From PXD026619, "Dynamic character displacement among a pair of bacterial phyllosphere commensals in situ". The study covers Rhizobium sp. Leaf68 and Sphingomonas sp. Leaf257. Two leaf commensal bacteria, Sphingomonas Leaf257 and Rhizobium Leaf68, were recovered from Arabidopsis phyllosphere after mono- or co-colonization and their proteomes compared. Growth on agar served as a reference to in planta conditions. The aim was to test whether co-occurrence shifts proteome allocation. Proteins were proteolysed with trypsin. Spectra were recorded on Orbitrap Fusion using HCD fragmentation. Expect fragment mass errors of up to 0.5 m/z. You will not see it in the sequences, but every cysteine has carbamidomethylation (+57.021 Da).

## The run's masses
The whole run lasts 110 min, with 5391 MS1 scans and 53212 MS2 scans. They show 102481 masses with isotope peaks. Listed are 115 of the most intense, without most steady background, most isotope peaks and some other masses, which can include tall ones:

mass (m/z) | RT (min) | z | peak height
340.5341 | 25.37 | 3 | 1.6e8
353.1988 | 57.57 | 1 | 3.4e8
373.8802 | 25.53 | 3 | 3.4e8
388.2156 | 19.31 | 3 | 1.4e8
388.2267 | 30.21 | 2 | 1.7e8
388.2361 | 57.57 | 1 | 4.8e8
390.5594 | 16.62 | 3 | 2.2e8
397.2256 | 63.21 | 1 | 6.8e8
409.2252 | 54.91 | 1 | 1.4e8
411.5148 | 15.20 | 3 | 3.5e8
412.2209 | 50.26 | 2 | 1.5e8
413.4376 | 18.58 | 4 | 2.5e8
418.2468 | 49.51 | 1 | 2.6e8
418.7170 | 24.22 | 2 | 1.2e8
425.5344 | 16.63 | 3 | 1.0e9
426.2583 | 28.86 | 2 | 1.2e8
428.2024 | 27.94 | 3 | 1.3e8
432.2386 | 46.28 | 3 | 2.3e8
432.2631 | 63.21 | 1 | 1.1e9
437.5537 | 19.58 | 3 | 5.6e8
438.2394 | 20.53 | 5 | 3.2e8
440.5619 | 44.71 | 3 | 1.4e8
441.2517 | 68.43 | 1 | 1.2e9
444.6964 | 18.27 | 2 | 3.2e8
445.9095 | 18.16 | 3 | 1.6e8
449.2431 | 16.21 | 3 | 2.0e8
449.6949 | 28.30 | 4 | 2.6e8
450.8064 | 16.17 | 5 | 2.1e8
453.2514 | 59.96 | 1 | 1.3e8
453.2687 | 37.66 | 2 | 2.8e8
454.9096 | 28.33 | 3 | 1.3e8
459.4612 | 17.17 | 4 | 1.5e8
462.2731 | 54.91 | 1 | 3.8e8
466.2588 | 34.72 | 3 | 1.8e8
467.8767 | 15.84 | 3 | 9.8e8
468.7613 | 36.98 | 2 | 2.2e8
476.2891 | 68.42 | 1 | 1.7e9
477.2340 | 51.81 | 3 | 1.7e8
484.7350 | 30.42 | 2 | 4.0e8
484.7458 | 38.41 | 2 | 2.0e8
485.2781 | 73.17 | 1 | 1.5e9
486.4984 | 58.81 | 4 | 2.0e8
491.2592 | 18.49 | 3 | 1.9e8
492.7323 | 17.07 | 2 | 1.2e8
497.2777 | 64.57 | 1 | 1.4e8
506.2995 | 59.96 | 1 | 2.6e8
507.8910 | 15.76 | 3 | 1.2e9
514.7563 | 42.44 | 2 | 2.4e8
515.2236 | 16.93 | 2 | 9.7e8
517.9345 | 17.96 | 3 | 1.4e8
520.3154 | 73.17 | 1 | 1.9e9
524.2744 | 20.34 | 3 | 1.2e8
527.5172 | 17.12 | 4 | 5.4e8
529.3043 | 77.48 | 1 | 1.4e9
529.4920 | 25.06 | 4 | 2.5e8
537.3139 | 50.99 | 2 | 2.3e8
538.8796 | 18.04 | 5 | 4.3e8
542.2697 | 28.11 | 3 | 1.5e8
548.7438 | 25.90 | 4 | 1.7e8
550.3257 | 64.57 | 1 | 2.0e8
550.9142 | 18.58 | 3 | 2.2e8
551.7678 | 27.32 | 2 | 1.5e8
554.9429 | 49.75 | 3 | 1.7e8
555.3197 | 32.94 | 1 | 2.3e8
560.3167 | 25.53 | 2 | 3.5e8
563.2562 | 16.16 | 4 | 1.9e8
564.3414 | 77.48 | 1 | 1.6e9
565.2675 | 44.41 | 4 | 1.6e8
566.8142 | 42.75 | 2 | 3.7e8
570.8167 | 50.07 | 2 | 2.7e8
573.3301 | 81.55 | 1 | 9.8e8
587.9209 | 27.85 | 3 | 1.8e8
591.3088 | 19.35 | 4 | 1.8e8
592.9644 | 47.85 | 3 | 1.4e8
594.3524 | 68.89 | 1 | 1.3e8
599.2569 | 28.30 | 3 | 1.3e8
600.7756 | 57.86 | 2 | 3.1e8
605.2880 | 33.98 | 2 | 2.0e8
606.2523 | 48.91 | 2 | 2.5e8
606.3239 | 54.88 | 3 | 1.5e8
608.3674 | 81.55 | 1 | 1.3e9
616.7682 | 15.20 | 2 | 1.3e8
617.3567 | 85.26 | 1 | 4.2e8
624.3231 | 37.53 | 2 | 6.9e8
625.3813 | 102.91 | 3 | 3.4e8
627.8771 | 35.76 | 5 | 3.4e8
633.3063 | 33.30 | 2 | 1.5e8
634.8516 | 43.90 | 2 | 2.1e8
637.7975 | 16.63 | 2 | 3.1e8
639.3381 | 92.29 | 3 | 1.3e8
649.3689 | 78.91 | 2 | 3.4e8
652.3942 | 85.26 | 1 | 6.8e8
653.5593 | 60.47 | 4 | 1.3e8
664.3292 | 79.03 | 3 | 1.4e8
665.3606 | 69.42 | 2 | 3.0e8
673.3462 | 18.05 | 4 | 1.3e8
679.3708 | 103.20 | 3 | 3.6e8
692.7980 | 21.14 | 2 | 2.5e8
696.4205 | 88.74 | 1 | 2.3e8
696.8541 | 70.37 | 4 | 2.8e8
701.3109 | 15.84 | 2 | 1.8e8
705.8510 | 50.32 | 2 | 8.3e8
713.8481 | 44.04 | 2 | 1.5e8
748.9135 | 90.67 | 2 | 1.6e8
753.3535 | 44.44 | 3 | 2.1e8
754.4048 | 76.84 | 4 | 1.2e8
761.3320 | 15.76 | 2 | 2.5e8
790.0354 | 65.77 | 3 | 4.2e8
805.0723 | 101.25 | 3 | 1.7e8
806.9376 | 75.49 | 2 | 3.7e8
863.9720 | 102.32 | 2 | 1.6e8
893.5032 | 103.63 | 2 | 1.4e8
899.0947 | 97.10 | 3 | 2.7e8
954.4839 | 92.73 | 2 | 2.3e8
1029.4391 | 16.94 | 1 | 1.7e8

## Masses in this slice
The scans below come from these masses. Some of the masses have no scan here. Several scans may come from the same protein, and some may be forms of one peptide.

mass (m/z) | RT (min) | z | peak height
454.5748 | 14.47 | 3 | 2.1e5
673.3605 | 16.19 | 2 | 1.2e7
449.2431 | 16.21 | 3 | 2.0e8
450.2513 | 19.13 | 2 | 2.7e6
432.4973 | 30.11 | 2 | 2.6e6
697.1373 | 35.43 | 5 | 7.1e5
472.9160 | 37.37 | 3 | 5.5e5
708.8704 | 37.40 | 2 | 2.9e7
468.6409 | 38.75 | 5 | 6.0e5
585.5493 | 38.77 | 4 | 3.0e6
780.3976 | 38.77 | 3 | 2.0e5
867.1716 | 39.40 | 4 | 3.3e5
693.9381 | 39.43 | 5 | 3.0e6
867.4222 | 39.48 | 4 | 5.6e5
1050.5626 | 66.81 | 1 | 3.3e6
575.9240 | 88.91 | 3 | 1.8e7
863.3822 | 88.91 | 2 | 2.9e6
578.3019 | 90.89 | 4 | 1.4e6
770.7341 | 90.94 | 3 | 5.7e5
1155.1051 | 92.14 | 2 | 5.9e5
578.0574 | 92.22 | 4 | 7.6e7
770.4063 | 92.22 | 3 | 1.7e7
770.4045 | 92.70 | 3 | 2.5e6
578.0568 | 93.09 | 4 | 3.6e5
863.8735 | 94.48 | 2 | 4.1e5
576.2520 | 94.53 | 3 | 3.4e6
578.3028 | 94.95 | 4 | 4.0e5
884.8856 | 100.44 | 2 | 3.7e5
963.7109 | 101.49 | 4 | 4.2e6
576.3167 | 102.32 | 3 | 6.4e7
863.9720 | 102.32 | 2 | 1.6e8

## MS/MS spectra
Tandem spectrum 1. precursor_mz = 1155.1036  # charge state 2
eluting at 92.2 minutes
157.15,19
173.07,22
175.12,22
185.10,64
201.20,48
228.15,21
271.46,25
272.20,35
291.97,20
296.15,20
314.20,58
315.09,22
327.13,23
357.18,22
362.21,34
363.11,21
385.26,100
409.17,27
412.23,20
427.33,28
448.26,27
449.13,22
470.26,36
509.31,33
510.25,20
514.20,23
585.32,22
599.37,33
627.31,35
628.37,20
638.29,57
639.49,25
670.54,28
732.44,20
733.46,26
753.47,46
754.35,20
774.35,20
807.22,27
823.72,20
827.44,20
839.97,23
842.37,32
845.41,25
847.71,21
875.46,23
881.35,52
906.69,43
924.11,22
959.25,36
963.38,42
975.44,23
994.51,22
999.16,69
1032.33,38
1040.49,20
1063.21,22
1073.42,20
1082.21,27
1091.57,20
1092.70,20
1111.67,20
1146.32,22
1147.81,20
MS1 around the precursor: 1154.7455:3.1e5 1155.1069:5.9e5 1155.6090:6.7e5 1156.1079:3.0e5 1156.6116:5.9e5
Top hit: LAEAIEAFGGLDKLKDEFNTK, probability 99%
Protein: a variant or close relative of Superoxide dismutase (SB4_15680, A0A147IMJ5, Sphingomonas sanguinis)
Ions assigned: {"a2+": 157.15, "b2+": 185.10, "b3-H2O+": 296.15, "b3+": 314.20, "a4+": 357.18, "y3+": 362.21, "b4+": 385.26, "a5+": 470.26, "y4+": 509.31, "a6+": 599.37, "b6+": 627.31, "y5+": 638.29, "y6+": 753.47, "y6+ iso1": 754.35, "b8-H2O+": 827.44, "y15++": 842.37, "b8+": 845.41, "y7+": 881.35, "y16++": 906.69, "y17++": 963.38, "y8+": 994.51, "y19++": 1063.21, "b20++": 1082.21, "precursor-H2O++": 1146.32}

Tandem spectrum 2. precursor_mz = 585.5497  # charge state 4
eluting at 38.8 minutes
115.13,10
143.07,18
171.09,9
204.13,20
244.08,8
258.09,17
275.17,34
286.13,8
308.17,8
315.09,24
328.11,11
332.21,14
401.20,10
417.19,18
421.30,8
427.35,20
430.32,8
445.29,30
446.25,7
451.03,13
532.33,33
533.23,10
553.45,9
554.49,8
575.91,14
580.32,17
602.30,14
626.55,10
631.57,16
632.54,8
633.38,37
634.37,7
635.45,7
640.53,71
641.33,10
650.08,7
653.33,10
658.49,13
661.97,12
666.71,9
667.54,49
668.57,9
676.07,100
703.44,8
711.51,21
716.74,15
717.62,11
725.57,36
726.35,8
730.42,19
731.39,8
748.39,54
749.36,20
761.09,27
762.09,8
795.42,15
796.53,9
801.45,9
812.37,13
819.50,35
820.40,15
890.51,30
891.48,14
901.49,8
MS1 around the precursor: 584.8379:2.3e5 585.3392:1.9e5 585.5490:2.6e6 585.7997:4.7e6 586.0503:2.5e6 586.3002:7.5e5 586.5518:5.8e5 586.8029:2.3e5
Top hit: HHAAYTNKLNEAVAADTSLQGK, probability 99%
Protein: Superoxide dismutase (SB4_15680, A0A147IMJ5, Sphingomonas sanguinis)
Ions assigned: {"y2+": 204.13, "b2+": 275.17, "y3+": 332.21, "b4+": 417.19, "y4-H2O+ or b11+++": 427.35, "y4+": 445.29, "y4+ iso1": 446.25, "y5+": 532.33, "y5+ iso1": 533.23, "b10++": 575.91, "b5+": 580.32, "y6+": 633.38, "y6+ iso1": 634.37, "b11++": 640.53, "a6+": 653.33, "b12++": 676.07, "b13++": 725.57, "y7-H2O+": 730.42, "y7+": 748.39, "y7+ iso1": 749.36, "b14++": 761.09, "b7+": 795.42, "y8-H2O+": 801.45, "y8+": 819.50, "y8+ iso1": 820.40, "y9+": 890.51, "y9+ iso1": 891.48}

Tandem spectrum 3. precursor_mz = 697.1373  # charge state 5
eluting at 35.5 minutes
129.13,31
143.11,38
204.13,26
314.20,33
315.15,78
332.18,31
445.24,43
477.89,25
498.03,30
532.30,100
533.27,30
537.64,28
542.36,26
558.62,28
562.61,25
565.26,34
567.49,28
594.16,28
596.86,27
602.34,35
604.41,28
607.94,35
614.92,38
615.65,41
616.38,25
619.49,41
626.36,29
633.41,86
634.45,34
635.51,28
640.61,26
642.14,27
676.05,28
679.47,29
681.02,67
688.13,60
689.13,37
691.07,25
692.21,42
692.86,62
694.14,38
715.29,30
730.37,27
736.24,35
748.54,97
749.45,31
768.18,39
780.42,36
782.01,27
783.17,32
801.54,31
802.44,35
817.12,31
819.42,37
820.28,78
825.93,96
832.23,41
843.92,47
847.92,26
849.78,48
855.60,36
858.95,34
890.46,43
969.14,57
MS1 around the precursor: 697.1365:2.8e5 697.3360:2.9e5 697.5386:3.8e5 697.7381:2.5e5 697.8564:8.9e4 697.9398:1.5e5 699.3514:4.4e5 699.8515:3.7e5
Against scan 2, the neutral mass is about 1142.48 Da heavier. The peaks in common include that scan's y2+, y3+, y4+, y5+, y6+, y8+ and y9+.
Top hit: ETM[Oxidation]TFHHDKHHAAYTNKLNEAVAADTSLQGK, probability 90%
Protein: Superoxide dismutase (SB4_15680, A0A147IMJ5, Sphingomonas sanguinis)
Ions assigned: {"y1-H2O+": 129.13, "y2+": 204.13, "y3-H2O+": 314.20, "y3+": 332.18, "y4+": 445.24, "y5+": 532.30, "y5+ iso1": 533.27, "y6-NH3+": 616.38, "b5+": 626.36, "y6+": 633.41, "y6+ iso1": 634.45, "y7-H2O+": 730.37, "b13++ or y22+++": 780.42, "y8+": 819.42, "y9+": 890.46}

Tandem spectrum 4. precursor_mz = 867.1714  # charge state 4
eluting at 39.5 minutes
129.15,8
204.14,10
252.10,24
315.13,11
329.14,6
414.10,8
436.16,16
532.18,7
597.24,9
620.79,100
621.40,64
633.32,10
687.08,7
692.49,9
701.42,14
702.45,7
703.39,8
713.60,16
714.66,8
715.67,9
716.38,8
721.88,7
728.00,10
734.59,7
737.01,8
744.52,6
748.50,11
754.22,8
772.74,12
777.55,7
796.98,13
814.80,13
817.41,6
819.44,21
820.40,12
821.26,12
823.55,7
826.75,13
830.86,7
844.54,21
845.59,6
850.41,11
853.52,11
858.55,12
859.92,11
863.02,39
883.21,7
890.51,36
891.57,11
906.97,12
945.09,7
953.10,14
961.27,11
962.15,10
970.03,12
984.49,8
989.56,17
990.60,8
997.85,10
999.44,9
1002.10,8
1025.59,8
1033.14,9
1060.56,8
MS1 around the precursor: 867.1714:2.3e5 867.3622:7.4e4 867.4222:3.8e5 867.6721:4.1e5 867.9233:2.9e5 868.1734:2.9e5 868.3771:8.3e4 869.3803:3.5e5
Compared with scan 3, this peptide measures about 15.99 Da lighter. Shared peaks include that scan's y2+, y5+, y6+, y8+ and y9+.
Top hit: ETMTFHHDKHHAAYTNKLNEAVAADTSLQGK, probability 99%
Protein: Superoxide dismutase (SB4_15680, A0A147IMJ5, Sphingomonas sanguinis)
Ions assigned: {"y1-H2O+": 129.15, "y2+": 204.14, "y3-NH3+": 315.13, "y5+": 532.18, "y6+": 633.32, "b11++": 701.42, "b12++": 737.01, "y7+": 748.50, "b13++ or y15++": 772.74, "y8+": 819.44, "y8+ iso1": 820.40, "b21+++": 826.75, "precursor-H2O++++": 863.02, "y9+": 890.51, "y9+ iso1": 891.57, "y10+": 989.56, "y10+ iso1": 990.60, "y19++": 997.85, "b8+": 999.44, "b17++": 1025.59, "y20++": 1033.14, "y11+": 1060.56}

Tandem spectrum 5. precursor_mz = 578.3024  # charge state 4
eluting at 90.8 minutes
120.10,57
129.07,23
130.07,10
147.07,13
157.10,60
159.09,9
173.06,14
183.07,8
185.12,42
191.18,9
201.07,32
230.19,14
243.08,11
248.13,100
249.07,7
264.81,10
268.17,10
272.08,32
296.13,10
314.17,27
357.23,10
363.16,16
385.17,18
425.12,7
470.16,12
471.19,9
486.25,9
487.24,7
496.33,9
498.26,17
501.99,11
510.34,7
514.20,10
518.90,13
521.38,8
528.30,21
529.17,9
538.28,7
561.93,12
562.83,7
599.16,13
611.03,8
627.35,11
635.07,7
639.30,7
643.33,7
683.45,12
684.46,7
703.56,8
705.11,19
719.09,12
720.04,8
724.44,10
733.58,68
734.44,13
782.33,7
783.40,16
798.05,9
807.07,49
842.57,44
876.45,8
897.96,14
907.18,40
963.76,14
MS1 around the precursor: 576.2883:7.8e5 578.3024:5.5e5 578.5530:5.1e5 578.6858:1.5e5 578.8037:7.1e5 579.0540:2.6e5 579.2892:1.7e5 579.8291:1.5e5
Relative to scan 1, the neutral mass is about 0.99 Da heavier. The peaks in common include that scan's b2+, b3+, b4+, b6+, y15++, y16++ and y17++.
Top hit: LAEAIEAFGGLDKLKDEFN[Deamidated]TK, probability 99%
Protein: a variant or close relative of Superoxide dismutase (SB4_15680, A0A147IMJ5, Sphingomonas sanguinis)
Ions assigned: {"Imm-F": 120.10, "y1-H2O+": 129.07, "y1+": 147.07, "a2+": 157.10, "b2+": 185.12, "y2+": 248.13, "b3-H2O+": 296.13, "b3+": 314.17, "a4+": 357.23, "y3+": 363.16, "b4+": 385.17, "b5+": 498.26, "y4+": 510.34, "y14+++": 538.28, "b6+": 627.35, "y5+": 639.30, "y12++": 705.11, "y13++": 733.58, "y14-H2O++": 798.05, "y14++": 807.07, "y15++": 842.57, "y16-H2O++": 897.96, "y16++": 907.18, "y17++": 963.76}

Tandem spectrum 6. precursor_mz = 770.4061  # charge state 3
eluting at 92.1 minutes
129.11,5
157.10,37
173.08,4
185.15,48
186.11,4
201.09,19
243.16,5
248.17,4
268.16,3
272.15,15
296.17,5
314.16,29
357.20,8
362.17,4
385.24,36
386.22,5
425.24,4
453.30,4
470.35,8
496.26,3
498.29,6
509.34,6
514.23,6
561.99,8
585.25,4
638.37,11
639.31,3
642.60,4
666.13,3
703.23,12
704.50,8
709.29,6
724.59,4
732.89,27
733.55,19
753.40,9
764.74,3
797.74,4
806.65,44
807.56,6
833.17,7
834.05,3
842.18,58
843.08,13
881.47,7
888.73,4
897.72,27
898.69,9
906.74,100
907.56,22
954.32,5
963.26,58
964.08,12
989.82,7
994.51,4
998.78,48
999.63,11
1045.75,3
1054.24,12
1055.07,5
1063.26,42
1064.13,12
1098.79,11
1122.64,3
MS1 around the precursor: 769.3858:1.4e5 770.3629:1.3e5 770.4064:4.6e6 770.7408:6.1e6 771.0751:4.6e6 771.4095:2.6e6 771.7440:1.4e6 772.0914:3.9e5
Same neutral mass as scan 1, at another charge and at about the same time. Shared peaks include that scan's y5+, y6+, y7+, y8+, y15++, y16++, y17++ and y19++.
Top hit: LAEAIEAFGGLDKLKDEFNTK, probability 99%
Protein: a variant or close relative of Superoxide dismutase (SB4_15680, A0A147IMJ5, Sphingomonas sanguinis)
Ions assigned: {"y1-H2O+": 129.11, "a2+": 157.10, "b2+": 185.15, "y2+": 248.17, "b3-H2O+": 296.17, "b3+": 314.16, "a4+": 357.20, "y3+": 362.17, "b4+": 385.24, "b4+ iso1": 386.22, "b5+": 498.29, "y4+": 509.34, "y5+": 638.37, "y5+ iso1": 639.31, "y12++": 704.50, "y13++ or y20+++": 732.89, "y6+": 753.40, "y14++": 806.65, "y15++": 842.18, "y7+": 881.47, "y16-H2O++": 897.72, "y16++": 906.74, "y17++": 963.26, "y8+": 994.51, "y18++": 998.78, "y19-H2O++": 1054.24, "y19++": 1063.26, "y20++": 1098.79, "y9+": 1122.64}

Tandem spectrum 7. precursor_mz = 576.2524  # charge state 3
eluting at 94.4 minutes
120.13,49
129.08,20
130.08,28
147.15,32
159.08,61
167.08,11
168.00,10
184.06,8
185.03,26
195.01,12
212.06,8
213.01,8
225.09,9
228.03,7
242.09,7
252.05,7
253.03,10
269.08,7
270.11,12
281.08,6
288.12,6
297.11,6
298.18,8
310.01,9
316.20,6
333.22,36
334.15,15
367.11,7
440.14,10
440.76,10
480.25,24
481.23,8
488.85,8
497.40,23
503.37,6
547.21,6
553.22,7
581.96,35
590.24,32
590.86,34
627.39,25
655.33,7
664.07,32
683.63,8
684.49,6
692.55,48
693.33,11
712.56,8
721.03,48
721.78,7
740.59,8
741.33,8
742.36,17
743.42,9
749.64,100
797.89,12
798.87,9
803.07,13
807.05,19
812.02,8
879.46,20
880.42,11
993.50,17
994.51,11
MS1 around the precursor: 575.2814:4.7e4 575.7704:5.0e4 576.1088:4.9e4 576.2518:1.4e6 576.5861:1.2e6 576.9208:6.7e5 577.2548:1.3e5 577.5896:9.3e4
Top hit: NN[Deamidated]GGGFWNHDFFWK, probability 90%; alternatively N[Deamidated]NGGGFWNHDFFWK, probability 5%
Too few site-determining ions to place the modification firmly.
Protein: Superoxide dismutase (SB4_15680, A0A147IMJ5, Sphingomonas sanguinis)
Ions assigned, taking the likeliest candidate: {"Imm-F": 120.13, "y1-NH3+": 130.08, "y1+": 147.15, "Imm-W": 159.08, "y2++": 167.08, "b2-H2O+": 212.06, "b3-H2O+": 269.08, "b3-NH3+": 270.11, "y2+": 333.22, "y3+": 480.25, "y3+ iso1": 481.23, "y7++": 497.40, "y8++": 590.24, "y4+": 627.39, "y9++": 664.07, "y10++": 692.55, "y11++": 721.03, "y5+": 742.36, "y5+ iso1": 743.42, "y12++": 749.64, "y13-H2O++": 797.89, "y13++": 807.05, "y6+": 879.46, "y6+ iso1": 880.42, "y7+": 993.50, "y7+ iso1": 994.51}

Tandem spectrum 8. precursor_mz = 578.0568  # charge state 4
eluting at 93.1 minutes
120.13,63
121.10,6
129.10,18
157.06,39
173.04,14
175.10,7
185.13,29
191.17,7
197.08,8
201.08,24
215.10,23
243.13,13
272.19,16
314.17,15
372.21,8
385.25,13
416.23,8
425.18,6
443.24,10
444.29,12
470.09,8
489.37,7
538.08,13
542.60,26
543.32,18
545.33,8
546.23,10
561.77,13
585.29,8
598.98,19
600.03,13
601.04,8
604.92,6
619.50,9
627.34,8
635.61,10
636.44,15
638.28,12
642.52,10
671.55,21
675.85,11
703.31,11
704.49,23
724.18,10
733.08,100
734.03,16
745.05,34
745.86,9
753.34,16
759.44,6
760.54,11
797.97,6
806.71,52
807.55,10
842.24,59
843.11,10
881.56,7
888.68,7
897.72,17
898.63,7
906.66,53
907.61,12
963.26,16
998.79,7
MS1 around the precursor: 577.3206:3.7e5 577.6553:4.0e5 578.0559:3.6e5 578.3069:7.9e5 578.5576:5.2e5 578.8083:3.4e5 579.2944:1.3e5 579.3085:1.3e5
Same neutral mass as scan 6, at another charge. Recurring here: that scan's y6+, y7+, y12++, y14++, y15++, y16++, y17++ and y18++.
Top hit: LAEAIEAFGGLDKLKDEFNTK, probability 99%
Protein: a variant or close relative of Superoxide dismutase (SB4_15680, A0A147IMJ5, Sphingomonas sanguinis)
Ions assigned: {"Imm-F": 120.13, "y1-H2O+": 129.10, "a2+": 157.06, "b2+": 185.13, "b3+": 314.17, "b4+": 385.25, "y12+++": 470.09, "y14+++": 538.08, "y9++ or y15+++": 561.77, "b12-H2O++": 585.29, "y16+++": 604.92, "y10++": 619.50, "b6+": 627.34, "y5+": 638.28, "y17+++": 642.52, "y11++": 675.85, "y12++": 704.49, "y13++": 733.08, "y6+": 753.34, "y14++": 806.71, "y15++": 842.24, "y7+": 881.56, "y16++": 906.66, "y17++": 963.26, "y18++": 998.79}

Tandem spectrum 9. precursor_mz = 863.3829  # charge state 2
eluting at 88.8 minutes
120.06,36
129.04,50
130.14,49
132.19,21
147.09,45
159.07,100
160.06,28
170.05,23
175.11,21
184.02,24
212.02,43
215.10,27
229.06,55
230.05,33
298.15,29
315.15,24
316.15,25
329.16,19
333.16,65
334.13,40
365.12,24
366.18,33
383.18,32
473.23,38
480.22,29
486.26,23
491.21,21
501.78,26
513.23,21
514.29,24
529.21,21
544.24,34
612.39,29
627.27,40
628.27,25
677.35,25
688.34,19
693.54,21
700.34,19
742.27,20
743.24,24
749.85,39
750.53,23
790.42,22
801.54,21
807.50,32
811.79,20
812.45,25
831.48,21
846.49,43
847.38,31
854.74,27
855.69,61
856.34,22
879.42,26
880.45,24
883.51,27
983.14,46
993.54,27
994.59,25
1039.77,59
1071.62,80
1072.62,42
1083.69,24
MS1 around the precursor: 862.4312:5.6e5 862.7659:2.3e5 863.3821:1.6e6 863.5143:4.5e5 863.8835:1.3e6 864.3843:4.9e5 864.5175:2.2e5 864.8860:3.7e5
Relative to scan 7, this peptide measures about 0.98 Da lighter. Recurring here: scan 7's y1+, y2+, y3+, y4+, y5+, y6+ and y7+.
Top hit: NNGGGFWNHDFFWK, probability 99%
Protein: Superoxide dismutase (SB4_15680, A0A147IMJ5, Sphingomonas sanguinis)
Ions assigned: {"Imm-F": 120.06, "y1-H2O+": 129.04, "y1+": 147.09, "Imm-W": 159.07, "b2-NH3+": 212.02, "b2+": 229.06, "a4+ or y2-H2O+": 315.15, "y2-NH3+": 316.15, "y2+": 333.16, "b5-NH3+": 383.18, "y3+": 480.22, "b6-H2O+": 529.21, "y4+": 627.27, "y5+": 742.27, "b13++": 790.42, "y6+": 879.42, "y7+": 993.54}

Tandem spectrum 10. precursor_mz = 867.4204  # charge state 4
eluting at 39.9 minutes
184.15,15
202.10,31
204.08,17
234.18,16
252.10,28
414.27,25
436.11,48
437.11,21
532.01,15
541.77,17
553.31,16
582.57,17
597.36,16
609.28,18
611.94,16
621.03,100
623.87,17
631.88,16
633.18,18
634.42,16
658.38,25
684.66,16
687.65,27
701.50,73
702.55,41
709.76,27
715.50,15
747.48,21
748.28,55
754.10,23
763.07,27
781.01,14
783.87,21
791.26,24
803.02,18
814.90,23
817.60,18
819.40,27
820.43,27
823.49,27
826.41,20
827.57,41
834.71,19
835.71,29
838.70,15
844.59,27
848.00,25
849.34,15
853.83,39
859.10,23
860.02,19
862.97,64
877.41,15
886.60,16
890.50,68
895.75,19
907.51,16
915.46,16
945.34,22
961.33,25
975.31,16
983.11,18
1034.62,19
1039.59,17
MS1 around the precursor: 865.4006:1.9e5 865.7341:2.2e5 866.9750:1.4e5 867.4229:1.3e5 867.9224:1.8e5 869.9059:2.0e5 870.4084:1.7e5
Top hit: ETMTFHHDKHHAAYTNKLNEAVAADTSLQGK via the M+1 peak, probability 80%; alternatively ETMTFHHDKHHAAYTNKLN[Deamidated]EAVAADTSLQGK, probability 5%; alternatively another sequence or form, probability 15%
Either deamidation, or the instrument picked a heavier isotope.
Protein: Superoxide dismutase (SB4_15680, A0A147IMJ5, Sphingomonas sanguinis)
Ions assigned, taking the likeliest candidate: {"y2+": 204.08, "y6+ or b10++": 633.18, "b11++": 701.50, "b6+": 747.48, "y7+": 748.28, "y8+": 819.40, "b14++": 853.83, "precursor-H2O++++": 862.97, "y9+": 890.50, "b16++": 961.33}

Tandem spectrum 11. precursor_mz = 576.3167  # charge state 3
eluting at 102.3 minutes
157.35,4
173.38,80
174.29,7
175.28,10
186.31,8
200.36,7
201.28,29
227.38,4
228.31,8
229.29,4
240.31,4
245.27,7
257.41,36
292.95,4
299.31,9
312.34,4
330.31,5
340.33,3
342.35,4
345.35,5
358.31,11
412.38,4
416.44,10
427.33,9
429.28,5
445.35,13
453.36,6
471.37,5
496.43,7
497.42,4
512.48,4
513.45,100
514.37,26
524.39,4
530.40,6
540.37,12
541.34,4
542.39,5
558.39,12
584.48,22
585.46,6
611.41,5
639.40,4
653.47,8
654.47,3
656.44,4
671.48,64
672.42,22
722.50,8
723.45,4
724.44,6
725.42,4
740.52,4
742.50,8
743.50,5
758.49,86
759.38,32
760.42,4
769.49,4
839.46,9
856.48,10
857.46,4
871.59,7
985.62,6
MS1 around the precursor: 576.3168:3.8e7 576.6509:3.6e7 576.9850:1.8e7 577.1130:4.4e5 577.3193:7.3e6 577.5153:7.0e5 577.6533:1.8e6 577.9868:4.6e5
Top hit: SIEDILANISSAPAAVR, probability 99%
Protein: Superoxide dismutase (SB4_15680, A0A147IMJ5, Sphingomonas sanguinis)
Ions assigned: {"y3++ or a2+": 173.38, "y1+": 175.28, "b2+": 201.28, "y5++": 257.41, "b3-H2O+": 312.34, "b3+": 330.31, "y3+": 345.35, "y4+": 416.44, "b4-H2O+ or y9-H2O++": 427.33, "b4+": 445.35, "y5-NH3+": 496.43, "y5+": 513.45, "y5+ iso1": 514.37, "a5+": 530.40, "b5-H2O+": 540.37, "b5-H2O+ iso1": 541.34, "b5+": 558.39, "y6+": 584.48, "b6-H2O+ or y7-H2O+": 653.47, "b13++": 656.44, "y7+ or b6+": 671.48, "y8-H2O+": 740.52, "b7+": 742.50, "b7+ iso1": 743.50, "y8+": 758.49, "y8+ iso1": 759.38, "b8+": 856.48, "b8+ iso1": 857.46, "y9+": 871.59, "y10+": 985.62}

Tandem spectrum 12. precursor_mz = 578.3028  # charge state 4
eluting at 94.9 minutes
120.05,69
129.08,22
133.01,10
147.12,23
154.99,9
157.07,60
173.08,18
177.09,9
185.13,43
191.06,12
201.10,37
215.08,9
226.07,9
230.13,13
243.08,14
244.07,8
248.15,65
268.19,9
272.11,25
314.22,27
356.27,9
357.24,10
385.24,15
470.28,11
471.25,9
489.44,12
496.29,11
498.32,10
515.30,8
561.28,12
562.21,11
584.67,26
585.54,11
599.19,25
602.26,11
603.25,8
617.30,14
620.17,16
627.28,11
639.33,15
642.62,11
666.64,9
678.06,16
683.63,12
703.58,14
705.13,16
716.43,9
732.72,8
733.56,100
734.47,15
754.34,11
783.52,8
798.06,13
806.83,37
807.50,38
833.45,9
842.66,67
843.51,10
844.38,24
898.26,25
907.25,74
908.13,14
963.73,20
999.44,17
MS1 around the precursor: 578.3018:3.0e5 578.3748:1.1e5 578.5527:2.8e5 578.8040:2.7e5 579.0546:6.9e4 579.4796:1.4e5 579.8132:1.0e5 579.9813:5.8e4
The same precursor as scan 5, but 4 min later. Shared peaks include scan 5's y2+, y5+, y12++, y13++, y14++, y15++, y16++ and y17++.
Top hit: LAEAIEAFGGLDKLKDEFN[Deamidated]TK, probability 95%
Protein: a variant or close relative of Superoxide dismutase (SB4_15680, A0A147IMJ5, Sphingomonas sanguinis)
Ions assigned: {"Imm-F": 120.05, "y1-H2O+": 129.08, "y1+": 147.12, "a2+": 157.07, "b2+": 185.13, "y2-H2O+": 230.13, "y2+": 248.15, "b3+": 314.22, "b4+": 385.24, "a5+ or y12+++": 470.28, "b5+": 498.32, "y10++": 620.17, "b6+": 627.28, "y5+": 639.33, "y18+++": 666.64, "y12++": 705.13, "y13++": 733.56, "y6+": 754.34, "y14++": 806.83, "y15++": 842.66, "y16++": 907.25, "y17++": 963.73}

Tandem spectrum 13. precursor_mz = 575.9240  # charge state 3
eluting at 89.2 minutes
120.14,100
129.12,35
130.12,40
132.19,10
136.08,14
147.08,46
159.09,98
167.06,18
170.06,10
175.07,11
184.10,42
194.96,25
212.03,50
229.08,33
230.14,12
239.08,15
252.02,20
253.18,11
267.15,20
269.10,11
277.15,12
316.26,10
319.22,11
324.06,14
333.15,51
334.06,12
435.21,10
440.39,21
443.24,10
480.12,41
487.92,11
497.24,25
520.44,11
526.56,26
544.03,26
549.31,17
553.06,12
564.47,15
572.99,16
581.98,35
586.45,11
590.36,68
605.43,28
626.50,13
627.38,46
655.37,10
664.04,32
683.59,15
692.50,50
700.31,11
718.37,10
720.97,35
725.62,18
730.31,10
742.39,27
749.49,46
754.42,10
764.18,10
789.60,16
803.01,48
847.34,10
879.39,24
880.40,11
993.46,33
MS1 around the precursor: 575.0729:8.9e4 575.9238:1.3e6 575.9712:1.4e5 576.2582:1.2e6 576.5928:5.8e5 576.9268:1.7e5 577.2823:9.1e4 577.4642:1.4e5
The same neutral mass as scan 9, in a different charge state and at about the same time. Recurring here: that scan's b2+, y1+, y2+, y3+, y4+, y5+, y6+ and y7+.
Top hit: NNGGGFWNHDFFWK, probability 99%
Protein: Superoxide dismutase (SB4_15680, A0A147IMJ5, Sphingomonas sanguinis)
Ions assigned: {"Imm-F": 120.14, "y1-H2O+": 129.12, "y1-NH3+": 130.12, "y1+": 147.08, "Imm-W": 159.09, "y2++": 167.06, "b2-NH3+": 212.03, "b2+": 229.08, "b3-NH3+": 269.10, "y2+": 333.15, "y6++": 440.39, "y3+": 480.12, "y7++": 497.24, "y8++": 590.36, "y4+": 627.38, "y9++": 664.04, "y10++": 692.50, "y11++": 720.97, "y5+": 742.39, "y12++": 749.49, "b8+": 847.34, "y6+": 879.39, "y6+ iso1": 880.40, "y7+": 993.46}

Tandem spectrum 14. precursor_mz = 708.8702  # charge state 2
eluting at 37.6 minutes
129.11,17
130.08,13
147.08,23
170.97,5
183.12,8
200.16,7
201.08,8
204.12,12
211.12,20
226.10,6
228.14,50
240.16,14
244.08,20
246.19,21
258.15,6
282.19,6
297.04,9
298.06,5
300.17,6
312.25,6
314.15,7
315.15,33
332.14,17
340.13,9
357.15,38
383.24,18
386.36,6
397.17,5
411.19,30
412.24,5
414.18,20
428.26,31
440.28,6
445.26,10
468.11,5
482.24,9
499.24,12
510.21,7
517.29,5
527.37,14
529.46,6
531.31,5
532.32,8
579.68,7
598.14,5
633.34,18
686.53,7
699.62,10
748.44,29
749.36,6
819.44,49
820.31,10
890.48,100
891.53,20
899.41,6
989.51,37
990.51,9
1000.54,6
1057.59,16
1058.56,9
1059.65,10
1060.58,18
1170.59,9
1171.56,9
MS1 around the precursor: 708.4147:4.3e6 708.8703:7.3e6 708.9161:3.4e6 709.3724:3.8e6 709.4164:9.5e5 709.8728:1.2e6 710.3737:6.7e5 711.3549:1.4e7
Against scan 2, the neutral mass is about 922.44 Da lighter. Recurring here: that scan's y2+, y3+, y4+, y5+, y6+, y7+, y8+ and y9+.
Top hit: LNEAVAADTSLQGK, probability 99%
Protein: Superoxide dismutase (SB4_15680, A0A147IMJ5, Sphingomonas sanguinis)
Ions assigned: {"y1-H2O+": 129.11, "y1+": 147.08, "a2+": 200.16, "y2+": 204.12, "b2-NH3+": 211.12, "b2+": 228.14, "y3-H2O+": 314.15, "y3-NH3+": 315.15, "y3+": 332.14, "b3-NH3+": 340.13, "b3+": 357.15, "b4-NH3+": 411.19, "b4-NH3+ iso1": 412.24, "b4+": 428.26, "y4+": 445.26, "a5+": 499.24, "b5-NH3+": 510.21, "b5+": 527.37, "y5+": 532.32, "y6+": 633.34, "y7+": 748.44, "y7+ iso1": 749.36, "y8+": 819.44, "y8+ iso1": 820.31, "y9+": 890.48, "y9+ iso1": 891.53, "y10+": 989.51, "y10+ iso1": 990.51, "a11+": 1057.59, "y11+": 1060.58, "y12-H2O+": 1171.56}

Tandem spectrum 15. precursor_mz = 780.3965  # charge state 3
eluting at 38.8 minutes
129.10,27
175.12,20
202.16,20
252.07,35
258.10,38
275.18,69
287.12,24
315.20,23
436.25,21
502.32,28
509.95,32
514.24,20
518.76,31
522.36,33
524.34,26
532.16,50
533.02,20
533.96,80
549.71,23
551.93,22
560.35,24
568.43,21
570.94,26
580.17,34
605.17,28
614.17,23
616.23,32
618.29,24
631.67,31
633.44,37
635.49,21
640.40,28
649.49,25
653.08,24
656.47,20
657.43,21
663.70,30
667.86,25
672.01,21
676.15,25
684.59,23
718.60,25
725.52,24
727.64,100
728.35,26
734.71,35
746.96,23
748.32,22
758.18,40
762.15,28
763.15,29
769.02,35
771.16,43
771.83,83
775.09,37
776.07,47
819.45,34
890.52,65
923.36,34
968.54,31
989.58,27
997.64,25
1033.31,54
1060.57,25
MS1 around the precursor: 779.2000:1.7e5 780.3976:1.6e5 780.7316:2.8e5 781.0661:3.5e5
Same neutral mass as scan 2, in a different charge state and at about the same time. Recurring here: scan 2's b11++, b12++, b13++, y5+, y6+, y7+, y8+ and y9+.
Top hit: HHAAYTNKLNEAVAADTSLQGK, probability 99%
Protein: Superoxide dismutase (SB4_15680, A0A147IMJ5, Sphingomonas sanguinis)
Ions assigned: {"y1-H2O+ or b2-H2O++": 129.10, "b2+": 275.18, "y3-NH3+": 315.20, "y5-H2O+": 514.24, "b9++": 518.76, "y5+": 532.16, "y5+ iso1": 533.02, "b5+": 580.17, "y6+": 633.44, "b11++": 640.40, "b12++": 676.15, "b13++": 725.52, "y7+": 748.32, "y8+": 819.45, "y9+": 890.52, "b8+": 923.36, "y10+": 989.58, "y19++": 997.64, "y20++": 1033.31, "y11+": 1060.57}

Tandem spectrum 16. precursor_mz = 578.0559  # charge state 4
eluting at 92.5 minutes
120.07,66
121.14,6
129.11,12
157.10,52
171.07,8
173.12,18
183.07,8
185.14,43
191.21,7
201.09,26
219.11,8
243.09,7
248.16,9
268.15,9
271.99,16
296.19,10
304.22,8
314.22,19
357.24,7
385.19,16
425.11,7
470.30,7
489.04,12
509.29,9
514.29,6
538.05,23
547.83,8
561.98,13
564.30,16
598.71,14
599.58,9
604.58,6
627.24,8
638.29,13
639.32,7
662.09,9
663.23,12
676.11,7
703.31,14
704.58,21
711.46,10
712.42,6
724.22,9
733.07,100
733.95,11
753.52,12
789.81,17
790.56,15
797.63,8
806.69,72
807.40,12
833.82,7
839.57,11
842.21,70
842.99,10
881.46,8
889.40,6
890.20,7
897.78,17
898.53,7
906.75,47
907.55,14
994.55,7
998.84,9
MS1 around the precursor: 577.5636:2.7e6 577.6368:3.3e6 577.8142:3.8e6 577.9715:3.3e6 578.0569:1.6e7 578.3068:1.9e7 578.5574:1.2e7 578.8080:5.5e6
The same neutral mass as scan 1, at another charge and at about the same time. The peaks in common include scan 1's b6+, y4+, y5+, y6+, y7+, y8+, y15++ and y16++.
Top hit: LAEAIEAFGGLDKLKDEFNTK, probability 99%
Protein: a variant or close relative of Superoxide dismutase (SB4_15680, A0A147IMJ5, Sphingomonas sanguinis)
Ions assigned: {"Imm-F": 120.07, "y1-H2O+": 129.11, "a2+": 157.10, "b2+": 185.14, "y2+": 248.16, "b3-H2O+": 296.19, "b3+": 314.22, "a4+": 357.24, "b4+": 385.19, "y4+": 509.29, "y9++ or y15+++": 561.98, "b6+": 627.24, "y5+": 638.29, "y5+ iso1": 639.32, "y11++": 676.11, "y12++": 704.58, "y13++": 733.07, "y6+": 753.52, "y14-H2O++": 797.63, "y14++": 806.69, "y15++": 842.21, "y7+": 881.46, "y16++": 906.75, "y8+": 994.55, "y18++": 998.84}

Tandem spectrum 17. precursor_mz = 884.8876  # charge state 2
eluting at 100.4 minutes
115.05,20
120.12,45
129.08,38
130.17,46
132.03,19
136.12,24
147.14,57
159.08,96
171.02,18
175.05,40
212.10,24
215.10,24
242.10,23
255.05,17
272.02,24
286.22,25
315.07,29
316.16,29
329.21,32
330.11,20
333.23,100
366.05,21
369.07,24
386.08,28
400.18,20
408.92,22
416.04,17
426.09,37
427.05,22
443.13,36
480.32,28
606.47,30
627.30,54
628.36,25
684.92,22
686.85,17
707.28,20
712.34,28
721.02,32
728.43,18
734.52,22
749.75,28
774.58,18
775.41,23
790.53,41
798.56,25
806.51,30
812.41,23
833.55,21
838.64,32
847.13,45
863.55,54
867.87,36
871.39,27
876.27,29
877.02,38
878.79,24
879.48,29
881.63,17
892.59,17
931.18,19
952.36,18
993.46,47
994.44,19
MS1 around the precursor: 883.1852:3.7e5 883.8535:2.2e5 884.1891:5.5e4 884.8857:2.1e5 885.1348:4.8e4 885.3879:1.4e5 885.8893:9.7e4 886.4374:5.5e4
Compared with scan 9, the neutral mass is about 43.01 Da heavier. Recurring here: scan 9's y1+, y2+, y3+, y4+, y6+ and y7+. Moved by the same mass: that scan's b2+ to 272.02.
Top hit: [Carbamyl]-NNGGGFWNHDFFWK, probability 85%; alternatively another sequence or form, probability 15%
Protein: Superoxide dismutase (SB4_15680, A0A147IMJ5, Sphingomonas sanguinis)
Ions assigned: {"Imm-F": 120.12, "y1-H2O+": 129.08, "a1+": 130.17, "y1+": 147.14, "Imm-W": 159.08, "b2-NH3+": 255.05, "b2+": 272.02, "b3+": 329.21, "y2+": 333.23, "b4-NH3+": 369.07, "b4+": 386.08, "b5-NH3+": 426.09, "b5+": 443.13, "y3+": 480.32, "y4+": 627.30, "y4+ iso1": 628.36, "y11++": 721.02, "y13++": 806.51, "y6+": 879.48, "y7+": 993.46, "y7+ iso1": 994.44}

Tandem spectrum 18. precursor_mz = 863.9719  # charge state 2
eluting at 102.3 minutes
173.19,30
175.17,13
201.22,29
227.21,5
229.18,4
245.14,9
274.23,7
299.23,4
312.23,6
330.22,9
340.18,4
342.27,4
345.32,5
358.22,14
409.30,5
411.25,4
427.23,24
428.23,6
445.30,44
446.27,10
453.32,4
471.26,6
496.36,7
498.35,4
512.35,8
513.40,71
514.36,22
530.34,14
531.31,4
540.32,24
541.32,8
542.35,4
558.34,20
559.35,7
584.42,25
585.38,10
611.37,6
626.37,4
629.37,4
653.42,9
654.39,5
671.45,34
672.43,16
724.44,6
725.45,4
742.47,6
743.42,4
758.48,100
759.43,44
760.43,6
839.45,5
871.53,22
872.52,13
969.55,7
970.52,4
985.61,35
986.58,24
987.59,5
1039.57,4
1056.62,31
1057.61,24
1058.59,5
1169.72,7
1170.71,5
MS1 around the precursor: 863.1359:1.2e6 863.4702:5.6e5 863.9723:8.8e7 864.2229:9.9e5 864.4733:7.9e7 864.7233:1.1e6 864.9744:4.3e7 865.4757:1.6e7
Same neutral mass as scan 11, in a different charge state and at about the same time. Shared peaks include that scan's b7+, y1+, y3+, y5+, y6+, y8+, y9+ and y10+.
Top hit: SIEDILANISSAPAAVR, probability 99%
Protein: Superoxide dismutase (SB4_15680, A0A147IMJ5, Sphingomonas sanguinis)
Ions assigned: {"a2+": 173.19, "y1+": 175.17, "b2+": 201.22, "y2+": 274.23, "b3-H2O+": 312.23, "b3+": 330.22, "y3+": 345.32, "b4-H2O+": 427.23, "b4+": 445.30, "b4+ iso1": 446.27, "y5-NH3+": 496.36, "y5+": 513.40, "y5+ iso1": 514.36, "a5+": 530.34, "b5-H2O+": 540.32, "b5+": 558.34, "b5+ iso1": 559.35, "y6+": 584.42, "y6+ iso1": 585.38, "b6-H2O+ or y7-H2O+": 653.42, "y7+ or b6+": 671.45, "b7-H2O+": 724.44, "b7+": 742.47, "y8+": 758.48, "y8+ iso1": 759.43, "b8-NH3+": 839.45, "y9+": 871.53, "y9+ iso1": 872.52, "b9+": 969.55, "b9+ iso1": 970.52, "y10+": 985.61, "y10+ iso1": 986.58, "y11+": 1056.62, "y11+ iso1": 1057.61, "y12+": 1169.72, "y12+ iso1": 1170.71}

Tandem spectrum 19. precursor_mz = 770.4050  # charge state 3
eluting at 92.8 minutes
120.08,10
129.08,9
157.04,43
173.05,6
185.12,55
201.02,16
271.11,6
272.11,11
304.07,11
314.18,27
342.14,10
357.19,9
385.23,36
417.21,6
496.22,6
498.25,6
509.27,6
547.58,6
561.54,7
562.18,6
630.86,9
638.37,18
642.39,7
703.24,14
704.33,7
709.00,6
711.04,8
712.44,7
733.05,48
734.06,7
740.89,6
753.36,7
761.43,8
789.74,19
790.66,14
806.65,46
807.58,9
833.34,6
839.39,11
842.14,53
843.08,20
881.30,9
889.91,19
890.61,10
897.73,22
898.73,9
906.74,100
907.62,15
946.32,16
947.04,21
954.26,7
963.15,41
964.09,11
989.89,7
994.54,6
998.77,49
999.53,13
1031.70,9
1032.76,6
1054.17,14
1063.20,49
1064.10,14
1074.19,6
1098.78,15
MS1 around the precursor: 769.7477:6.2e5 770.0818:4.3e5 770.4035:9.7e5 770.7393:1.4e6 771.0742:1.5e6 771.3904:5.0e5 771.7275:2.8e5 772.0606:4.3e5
The same neutral mass as scan 1, at another charge. The peaks in common include that scan's y5+, y6+, y7+, y8+, y15++, y16++, y17++ and y19++.
Top hit: LAEAIEAFGGLDKLKDEFNTK, probability 99%
Protein: a variant or close relative of Superoxide dismutase (SB4_15680, A0A147IMJ5, Sphingomonas sanguinis)
Ions assigned: {"Imm-F": 120.08, "y1-H2O+": 129.08, "a2+": 157.04, "b2+": 185.12, "b3+": 314.18, "a4+": 357.19, "b4+": 385.23, "b5+": 498.25, "y4+": 509.27, "y5+": 638.37, "y13++ or y20+++": 733.05, "y6+": 753.36, "y14++": 806.65, "y15++": 842.14, "y7+": 881.30, "y16++": 906.74, "y17++": 963.15, "y8+": 994.54, "y18++": 998.77, "b19++": 1031.70, "y19-H2O++": 1054.17, "y19++": 1063.20, "y20++": 1098.78}

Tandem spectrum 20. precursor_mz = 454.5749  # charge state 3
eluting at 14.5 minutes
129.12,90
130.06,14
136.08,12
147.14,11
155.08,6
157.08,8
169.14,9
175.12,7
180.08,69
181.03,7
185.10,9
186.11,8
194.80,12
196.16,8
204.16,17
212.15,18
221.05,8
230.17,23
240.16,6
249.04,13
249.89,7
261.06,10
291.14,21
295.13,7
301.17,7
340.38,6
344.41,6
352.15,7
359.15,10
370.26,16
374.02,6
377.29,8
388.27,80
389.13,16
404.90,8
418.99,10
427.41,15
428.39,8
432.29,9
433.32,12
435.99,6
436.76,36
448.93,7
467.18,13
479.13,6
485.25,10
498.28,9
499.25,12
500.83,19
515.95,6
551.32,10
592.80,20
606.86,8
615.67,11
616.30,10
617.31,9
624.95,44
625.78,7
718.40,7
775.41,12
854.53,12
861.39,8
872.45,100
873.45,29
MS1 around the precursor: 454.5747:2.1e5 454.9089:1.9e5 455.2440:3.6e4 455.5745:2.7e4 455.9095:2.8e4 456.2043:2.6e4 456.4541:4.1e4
Top hit: IM[Oxidation]TKPGTTQPSGK, probability 99%
Protein: Superoxide dismutase (SB4_15680, A0A147IMJ5, Sphingomonas sanguinis)
Ions assigned: {"y1-H2O+": 129.12, "y1+": 147.14, "y4++": 194.80, "y2+": 204.16, "b2+": 261.06, "y3+": 291.14, "y4-H2O+": 370.26, "y4+": 388.27, "y4+ iso1": 389.13, "y9++": 436.76, "y5-H2O+": 498.28, "y5-NH3+": 499.25, "y10++": 500.83, "y11++": 551.32, "y12++": 624.95, "y7+": 718.40, "y8+": 775.41, "y9+": 872.45, "y9+ iso1": 873.45}

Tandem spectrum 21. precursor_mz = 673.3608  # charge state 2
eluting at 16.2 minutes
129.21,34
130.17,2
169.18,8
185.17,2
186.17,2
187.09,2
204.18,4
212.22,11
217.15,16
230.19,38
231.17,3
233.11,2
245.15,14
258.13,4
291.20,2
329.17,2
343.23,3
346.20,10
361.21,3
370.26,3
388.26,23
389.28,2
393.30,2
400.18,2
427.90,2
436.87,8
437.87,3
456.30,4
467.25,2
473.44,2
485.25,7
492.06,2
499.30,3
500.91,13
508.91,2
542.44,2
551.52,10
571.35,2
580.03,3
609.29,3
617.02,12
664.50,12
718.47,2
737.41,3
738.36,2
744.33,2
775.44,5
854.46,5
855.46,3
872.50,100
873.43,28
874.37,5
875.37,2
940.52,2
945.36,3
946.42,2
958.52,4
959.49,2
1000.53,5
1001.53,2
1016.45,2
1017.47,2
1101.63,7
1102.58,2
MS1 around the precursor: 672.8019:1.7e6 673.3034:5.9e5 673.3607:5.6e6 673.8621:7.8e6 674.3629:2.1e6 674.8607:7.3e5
Compared with scan 20, this peptide measures about 16.00 Da lighter. Shared peaks include that scan's y2+, y3+, y4+, y8+, y9+, y9++, y10++ and y11++. Moved by the same mass, divided by the ion's charge: that scan's b2+ to 245.15, y12++ to 617.02.
Top hit: IMTKPGTTQPSGK, probability 99%
Protein: Superoxide dismutase (SB4_15680, A0A147IMJ5, Sphingomonas sanguinis)
Ions assigned: {"y1-H2O+": 129.21, "y2-H2O+": 186.17, "y2+": 204.18, "a2+": 217.15, "b2+": 245.15, "y3+": 291.20, "b3-NH3+": 329.17, "b3+": 346.20, "y4-H2O+": 370.26, "y4+": 388.26, "y4+ iso1": 389.28, "y9++": 436.87, "b4-H2O+": 456.30, "y5-NH3+": 499.30, "y10++": 500.91, "y11++": 551.52, "b5+": 571.35, "y12++": 617.02, "precursor-H2O++": 664.50, "y8+": 775.44, "y9-H2O+": 854.46, "y9+": 872.50, "y9+ iso1": 873.43, "b9-H2O+": 940.52, "b9+": 958.52, "b9+ iso1": 959.49, "y10+": 1000.53, "y10+ iso1": 1001.53, "y11+": 1101.63, "y11+ iso1": 1102.58}

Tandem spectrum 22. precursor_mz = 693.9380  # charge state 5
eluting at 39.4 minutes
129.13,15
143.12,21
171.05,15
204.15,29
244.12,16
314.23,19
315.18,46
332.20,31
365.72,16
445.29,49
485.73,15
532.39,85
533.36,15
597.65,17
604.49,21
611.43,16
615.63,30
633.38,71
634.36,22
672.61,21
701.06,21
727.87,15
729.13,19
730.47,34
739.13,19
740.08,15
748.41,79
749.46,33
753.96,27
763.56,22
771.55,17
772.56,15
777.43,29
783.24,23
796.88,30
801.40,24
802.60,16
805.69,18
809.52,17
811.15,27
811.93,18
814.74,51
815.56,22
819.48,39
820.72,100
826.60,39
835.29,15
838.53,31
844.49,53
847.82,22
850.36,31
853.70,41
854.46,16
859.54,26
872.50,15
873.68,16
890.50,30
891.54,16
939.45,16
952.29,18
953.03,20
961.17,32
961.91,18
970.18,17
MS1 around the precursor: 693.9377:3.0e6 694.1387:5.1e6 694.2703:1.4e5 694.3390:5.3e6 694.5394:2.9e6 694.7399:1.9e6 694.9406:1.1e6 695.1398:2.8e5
Same neutral mass as scan 4, at another charge and at about the same time. Shared peaks include scan 4's b21+++, y2+, y5+, y6+, y7+, y8+ and y9+.
Top hit: ETMTFHHDKHHAAYTNKLNEAVAADTSLQGK, probability 99%
Protein: Superoxide dismutase (SB4_15680, A0A147IMJ5, Sphingomonas sanguinis)
Ions assigned: {"y1-H2O+": 129.13, "y2+": 204.15, "y3-H2O+": 314.23, "y3-NH3+": 315.18, "y3+": 332.20, "y4+": 445.29, "y5+": 532.39, "y5+ iso1": 533.36, "y6+": 633.38, "y6+ iso1": 634.36, "y7+": 748.41, "y7+ iso1": 749.46, "y8-H2O+": 801.40, "y8+": 819.48, "b21+++": 826.60, "y9-H2O+": 872.50, "y9+": 890.50, "y9+ iso1": 891.54, "b16++ or y18++": 961.91}

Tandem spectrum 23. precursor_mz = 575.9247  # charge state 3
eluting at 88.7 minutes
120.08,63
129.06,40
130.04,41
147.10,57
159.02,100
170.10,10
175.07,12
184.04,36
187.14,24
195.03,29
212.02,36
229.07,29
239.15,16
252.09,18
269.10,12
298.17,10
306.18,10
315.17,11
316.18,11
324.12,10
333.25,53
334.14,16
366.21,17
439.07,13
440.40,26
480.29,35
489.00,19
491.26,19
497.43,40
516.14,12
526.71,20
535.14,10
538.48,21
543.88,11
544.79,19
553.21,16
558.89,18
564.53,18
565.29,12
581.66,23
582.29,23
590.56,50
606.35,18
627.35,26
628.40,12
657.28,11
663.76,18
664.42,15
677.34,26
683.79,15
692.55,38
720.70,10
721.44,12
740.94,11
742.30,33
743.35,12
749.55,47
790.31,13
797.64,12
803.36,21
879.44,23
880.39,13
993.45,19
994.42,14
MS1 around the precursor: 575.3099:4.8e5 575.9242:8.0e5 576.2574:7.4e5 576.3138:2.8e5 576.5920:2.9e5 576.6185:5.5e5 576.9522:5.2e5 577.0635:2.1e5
The same neutral mass as scan 9, in a different charge state and at about the same time. Shared peaks include that scan's b13++, y1+, y2+, y3+, y4+, y5+, y6+ and y7+.
Top hit: NNGGGFWNHDFFWK, probability 99%
Protein: Superoxide dismutase (SB4_15680, A0A147IMJ5, Sphingomonas sanguinis)
Ions assigned: {"Imm-F": 120.08, "y1-H2O+": 129.06, "y1+": 147.10, "Imm-W": 159.02, "b2+": 229.07, "b3-NH3+": 269.10, "y2-H2O+ or a4+": 315.17, "y2-NH3+": 316.18, "y2+": 333.25, "y6++": 440.40, "y3+": 480.29, "y7++": 497.43, "y8++": 590.56, "y4+": 627.35, "y4+ iso1": 628.40, "y9++": 663.76, "y10++": 692.55, "y5+": 742.30, "y5+ iso1": 743.35, "y12++": 749.55, "b13++": 790.31, "y6+": 879.44, "y6+ iso1": 880.39, "y7+": 993.45, "y7+ iso1": 994.42}

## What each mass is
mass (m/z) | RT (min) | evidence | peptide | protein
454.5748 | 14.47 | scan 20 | IM[Oxidation]TKPGTTQPSGK | Superoxide dismutase (A0A147IMJ5)
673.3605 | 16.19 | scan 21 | IMTKPGTTQPSGK | Superoxide dismutase (A0A147IMJ5)
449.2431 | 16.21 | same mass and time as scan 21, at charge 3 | IMTKPGTTQPSGK | Superoxide dismutase (A0A147IMJ5)
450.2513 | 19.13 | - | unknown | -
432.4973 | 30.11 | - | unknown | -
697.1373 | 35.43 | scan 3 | ETM[Oxidation]TFHHDKHHAAYTNKLNEAVAADTSLQGK | Superoxide dismutase (A0A147IMJ5)
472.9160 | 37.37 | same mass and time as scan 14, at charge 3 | LNEAVAADTSLQGK | Superoxide dismutase (A0A147IMJ5)
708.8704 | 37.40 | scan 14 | LNEAVAADTSLQGK | Superoxide dismutase (A0A147IMJ5)
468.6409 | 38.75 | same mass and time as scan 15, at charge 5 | HHAAYTNKLNEAVAADTSLQGK | Superoxide dismutase (A0A147IMJ5)
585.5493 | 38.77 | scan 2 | HHAAYTNKLNEAVAADTSLQGK | Superoxide dismutase (A0A147IMJ5)
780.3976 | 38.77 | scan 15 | HHAAYTNKLNEAVAADTSLQGK | Superoxide dismutase (A0A147IMJ5)
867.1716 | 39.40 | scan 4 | ETMTFHHDKHHAAYTNKLNEAVAADTSLQGK | Superoxide dismutase (A0A147IMJ5)
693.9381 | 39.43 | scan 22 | ETMTFHHDKHHAAYTNKLNEAVAADTSLQGK | Superoxide dismutase (A0A147IMJ5)
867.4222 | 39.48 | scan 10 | ETMTFHHDKHHAAYTNKLNEAVAADTSLQGK via the M+1 peak (uncertain) | Superoxide dismutase (A0A147IMJ5)
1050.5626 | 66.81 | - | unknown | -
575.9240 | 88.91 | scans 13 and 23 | NNGGGFWNHDFFWK | Superoxide dismutase (A0A147IMJ5)
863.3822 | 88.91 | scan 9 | NNGGGFWNHDFFWK | Superoxide dismutase (A0A147IMJ5)
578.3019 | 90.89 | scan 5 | LAEAIEAFGGLDKLKDEFN[Deamidated]TK | a variant or close relative of Superoxide dismutase (A0A147IMJ5)
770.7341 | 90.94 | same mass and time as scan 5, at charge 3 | LAEAIEAFGGLDKLKDEFN[Deamidated]TK | a variant or close relative of Superoxide dismutase (A0A147IMJ5)
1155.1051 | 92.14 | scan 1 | LAEAIEAFGGLDKLKDEFNTK | a variant or close relative of Superoxide dismutase (A0A147IMJ5)
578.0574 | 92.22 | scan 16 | LAEAIEAFGGLDKLKDEFNTK | a variant or close relative of Superoxide dismutase (A0A147IMJ5)
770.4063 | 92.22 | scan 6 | LAEAIEAFGGLDKLKDEFNTK | a variant or close relative of Superoxide dismutase (A0A147IMJ5)
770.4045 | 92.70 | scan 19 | LAEAIEAFGGLDKLKDEFNTK | a variant or close relative of Superoxide dismutase (A0A147IMJ5)
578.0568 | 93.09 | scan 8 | LAEAIEAFGGLDKLKDEFNTK | a variant or close relative of Superoxide dismutase (A0A147IMJ5)
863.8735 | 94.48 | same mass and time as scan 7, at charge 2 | NN[Deamidated]GGGFWNHDFFWK (site uncertain) | Superoxide dismutase (A0A147IMJ5)
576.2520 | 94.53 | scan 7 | NN[Deamidated]GGGFWNHDFFWK (site uncertain) | Superoxide dismutase (A0A147IMJ5)
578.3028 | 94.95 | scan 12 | LAEAIEAFGGLDKLKDEFN[Deamidated]TK | a variant or close relative of Superoxide dismutase (A0A147IMJ5)
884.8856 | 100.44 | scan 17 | [Carbamyl]-NNGGGFWNHDFFWK | Superoxide dismutase (A0A147IMJ5)
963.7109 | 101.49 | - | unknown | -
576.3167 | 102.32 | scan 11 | SIEDILANISSAPAAVR | Superoxide dismutase (A0A147IMJ5)
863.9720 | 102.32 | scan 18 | SIEDILANISSAPAAVR | Superoxide dismutase (A0A147IMJ5)

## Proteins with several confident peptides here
- Scans 1, 2, 3, 4, 5, 6, 7, 8, 9, 10, 11, 12, 13, 14, 15, 16, 17, 18, 19, 20, 21, 22 and 23: 7 peptides of Superoxide dismutase (SB4_15680, A0A147IMJ5, Sphingomonas sanguinis) or of its close relatives.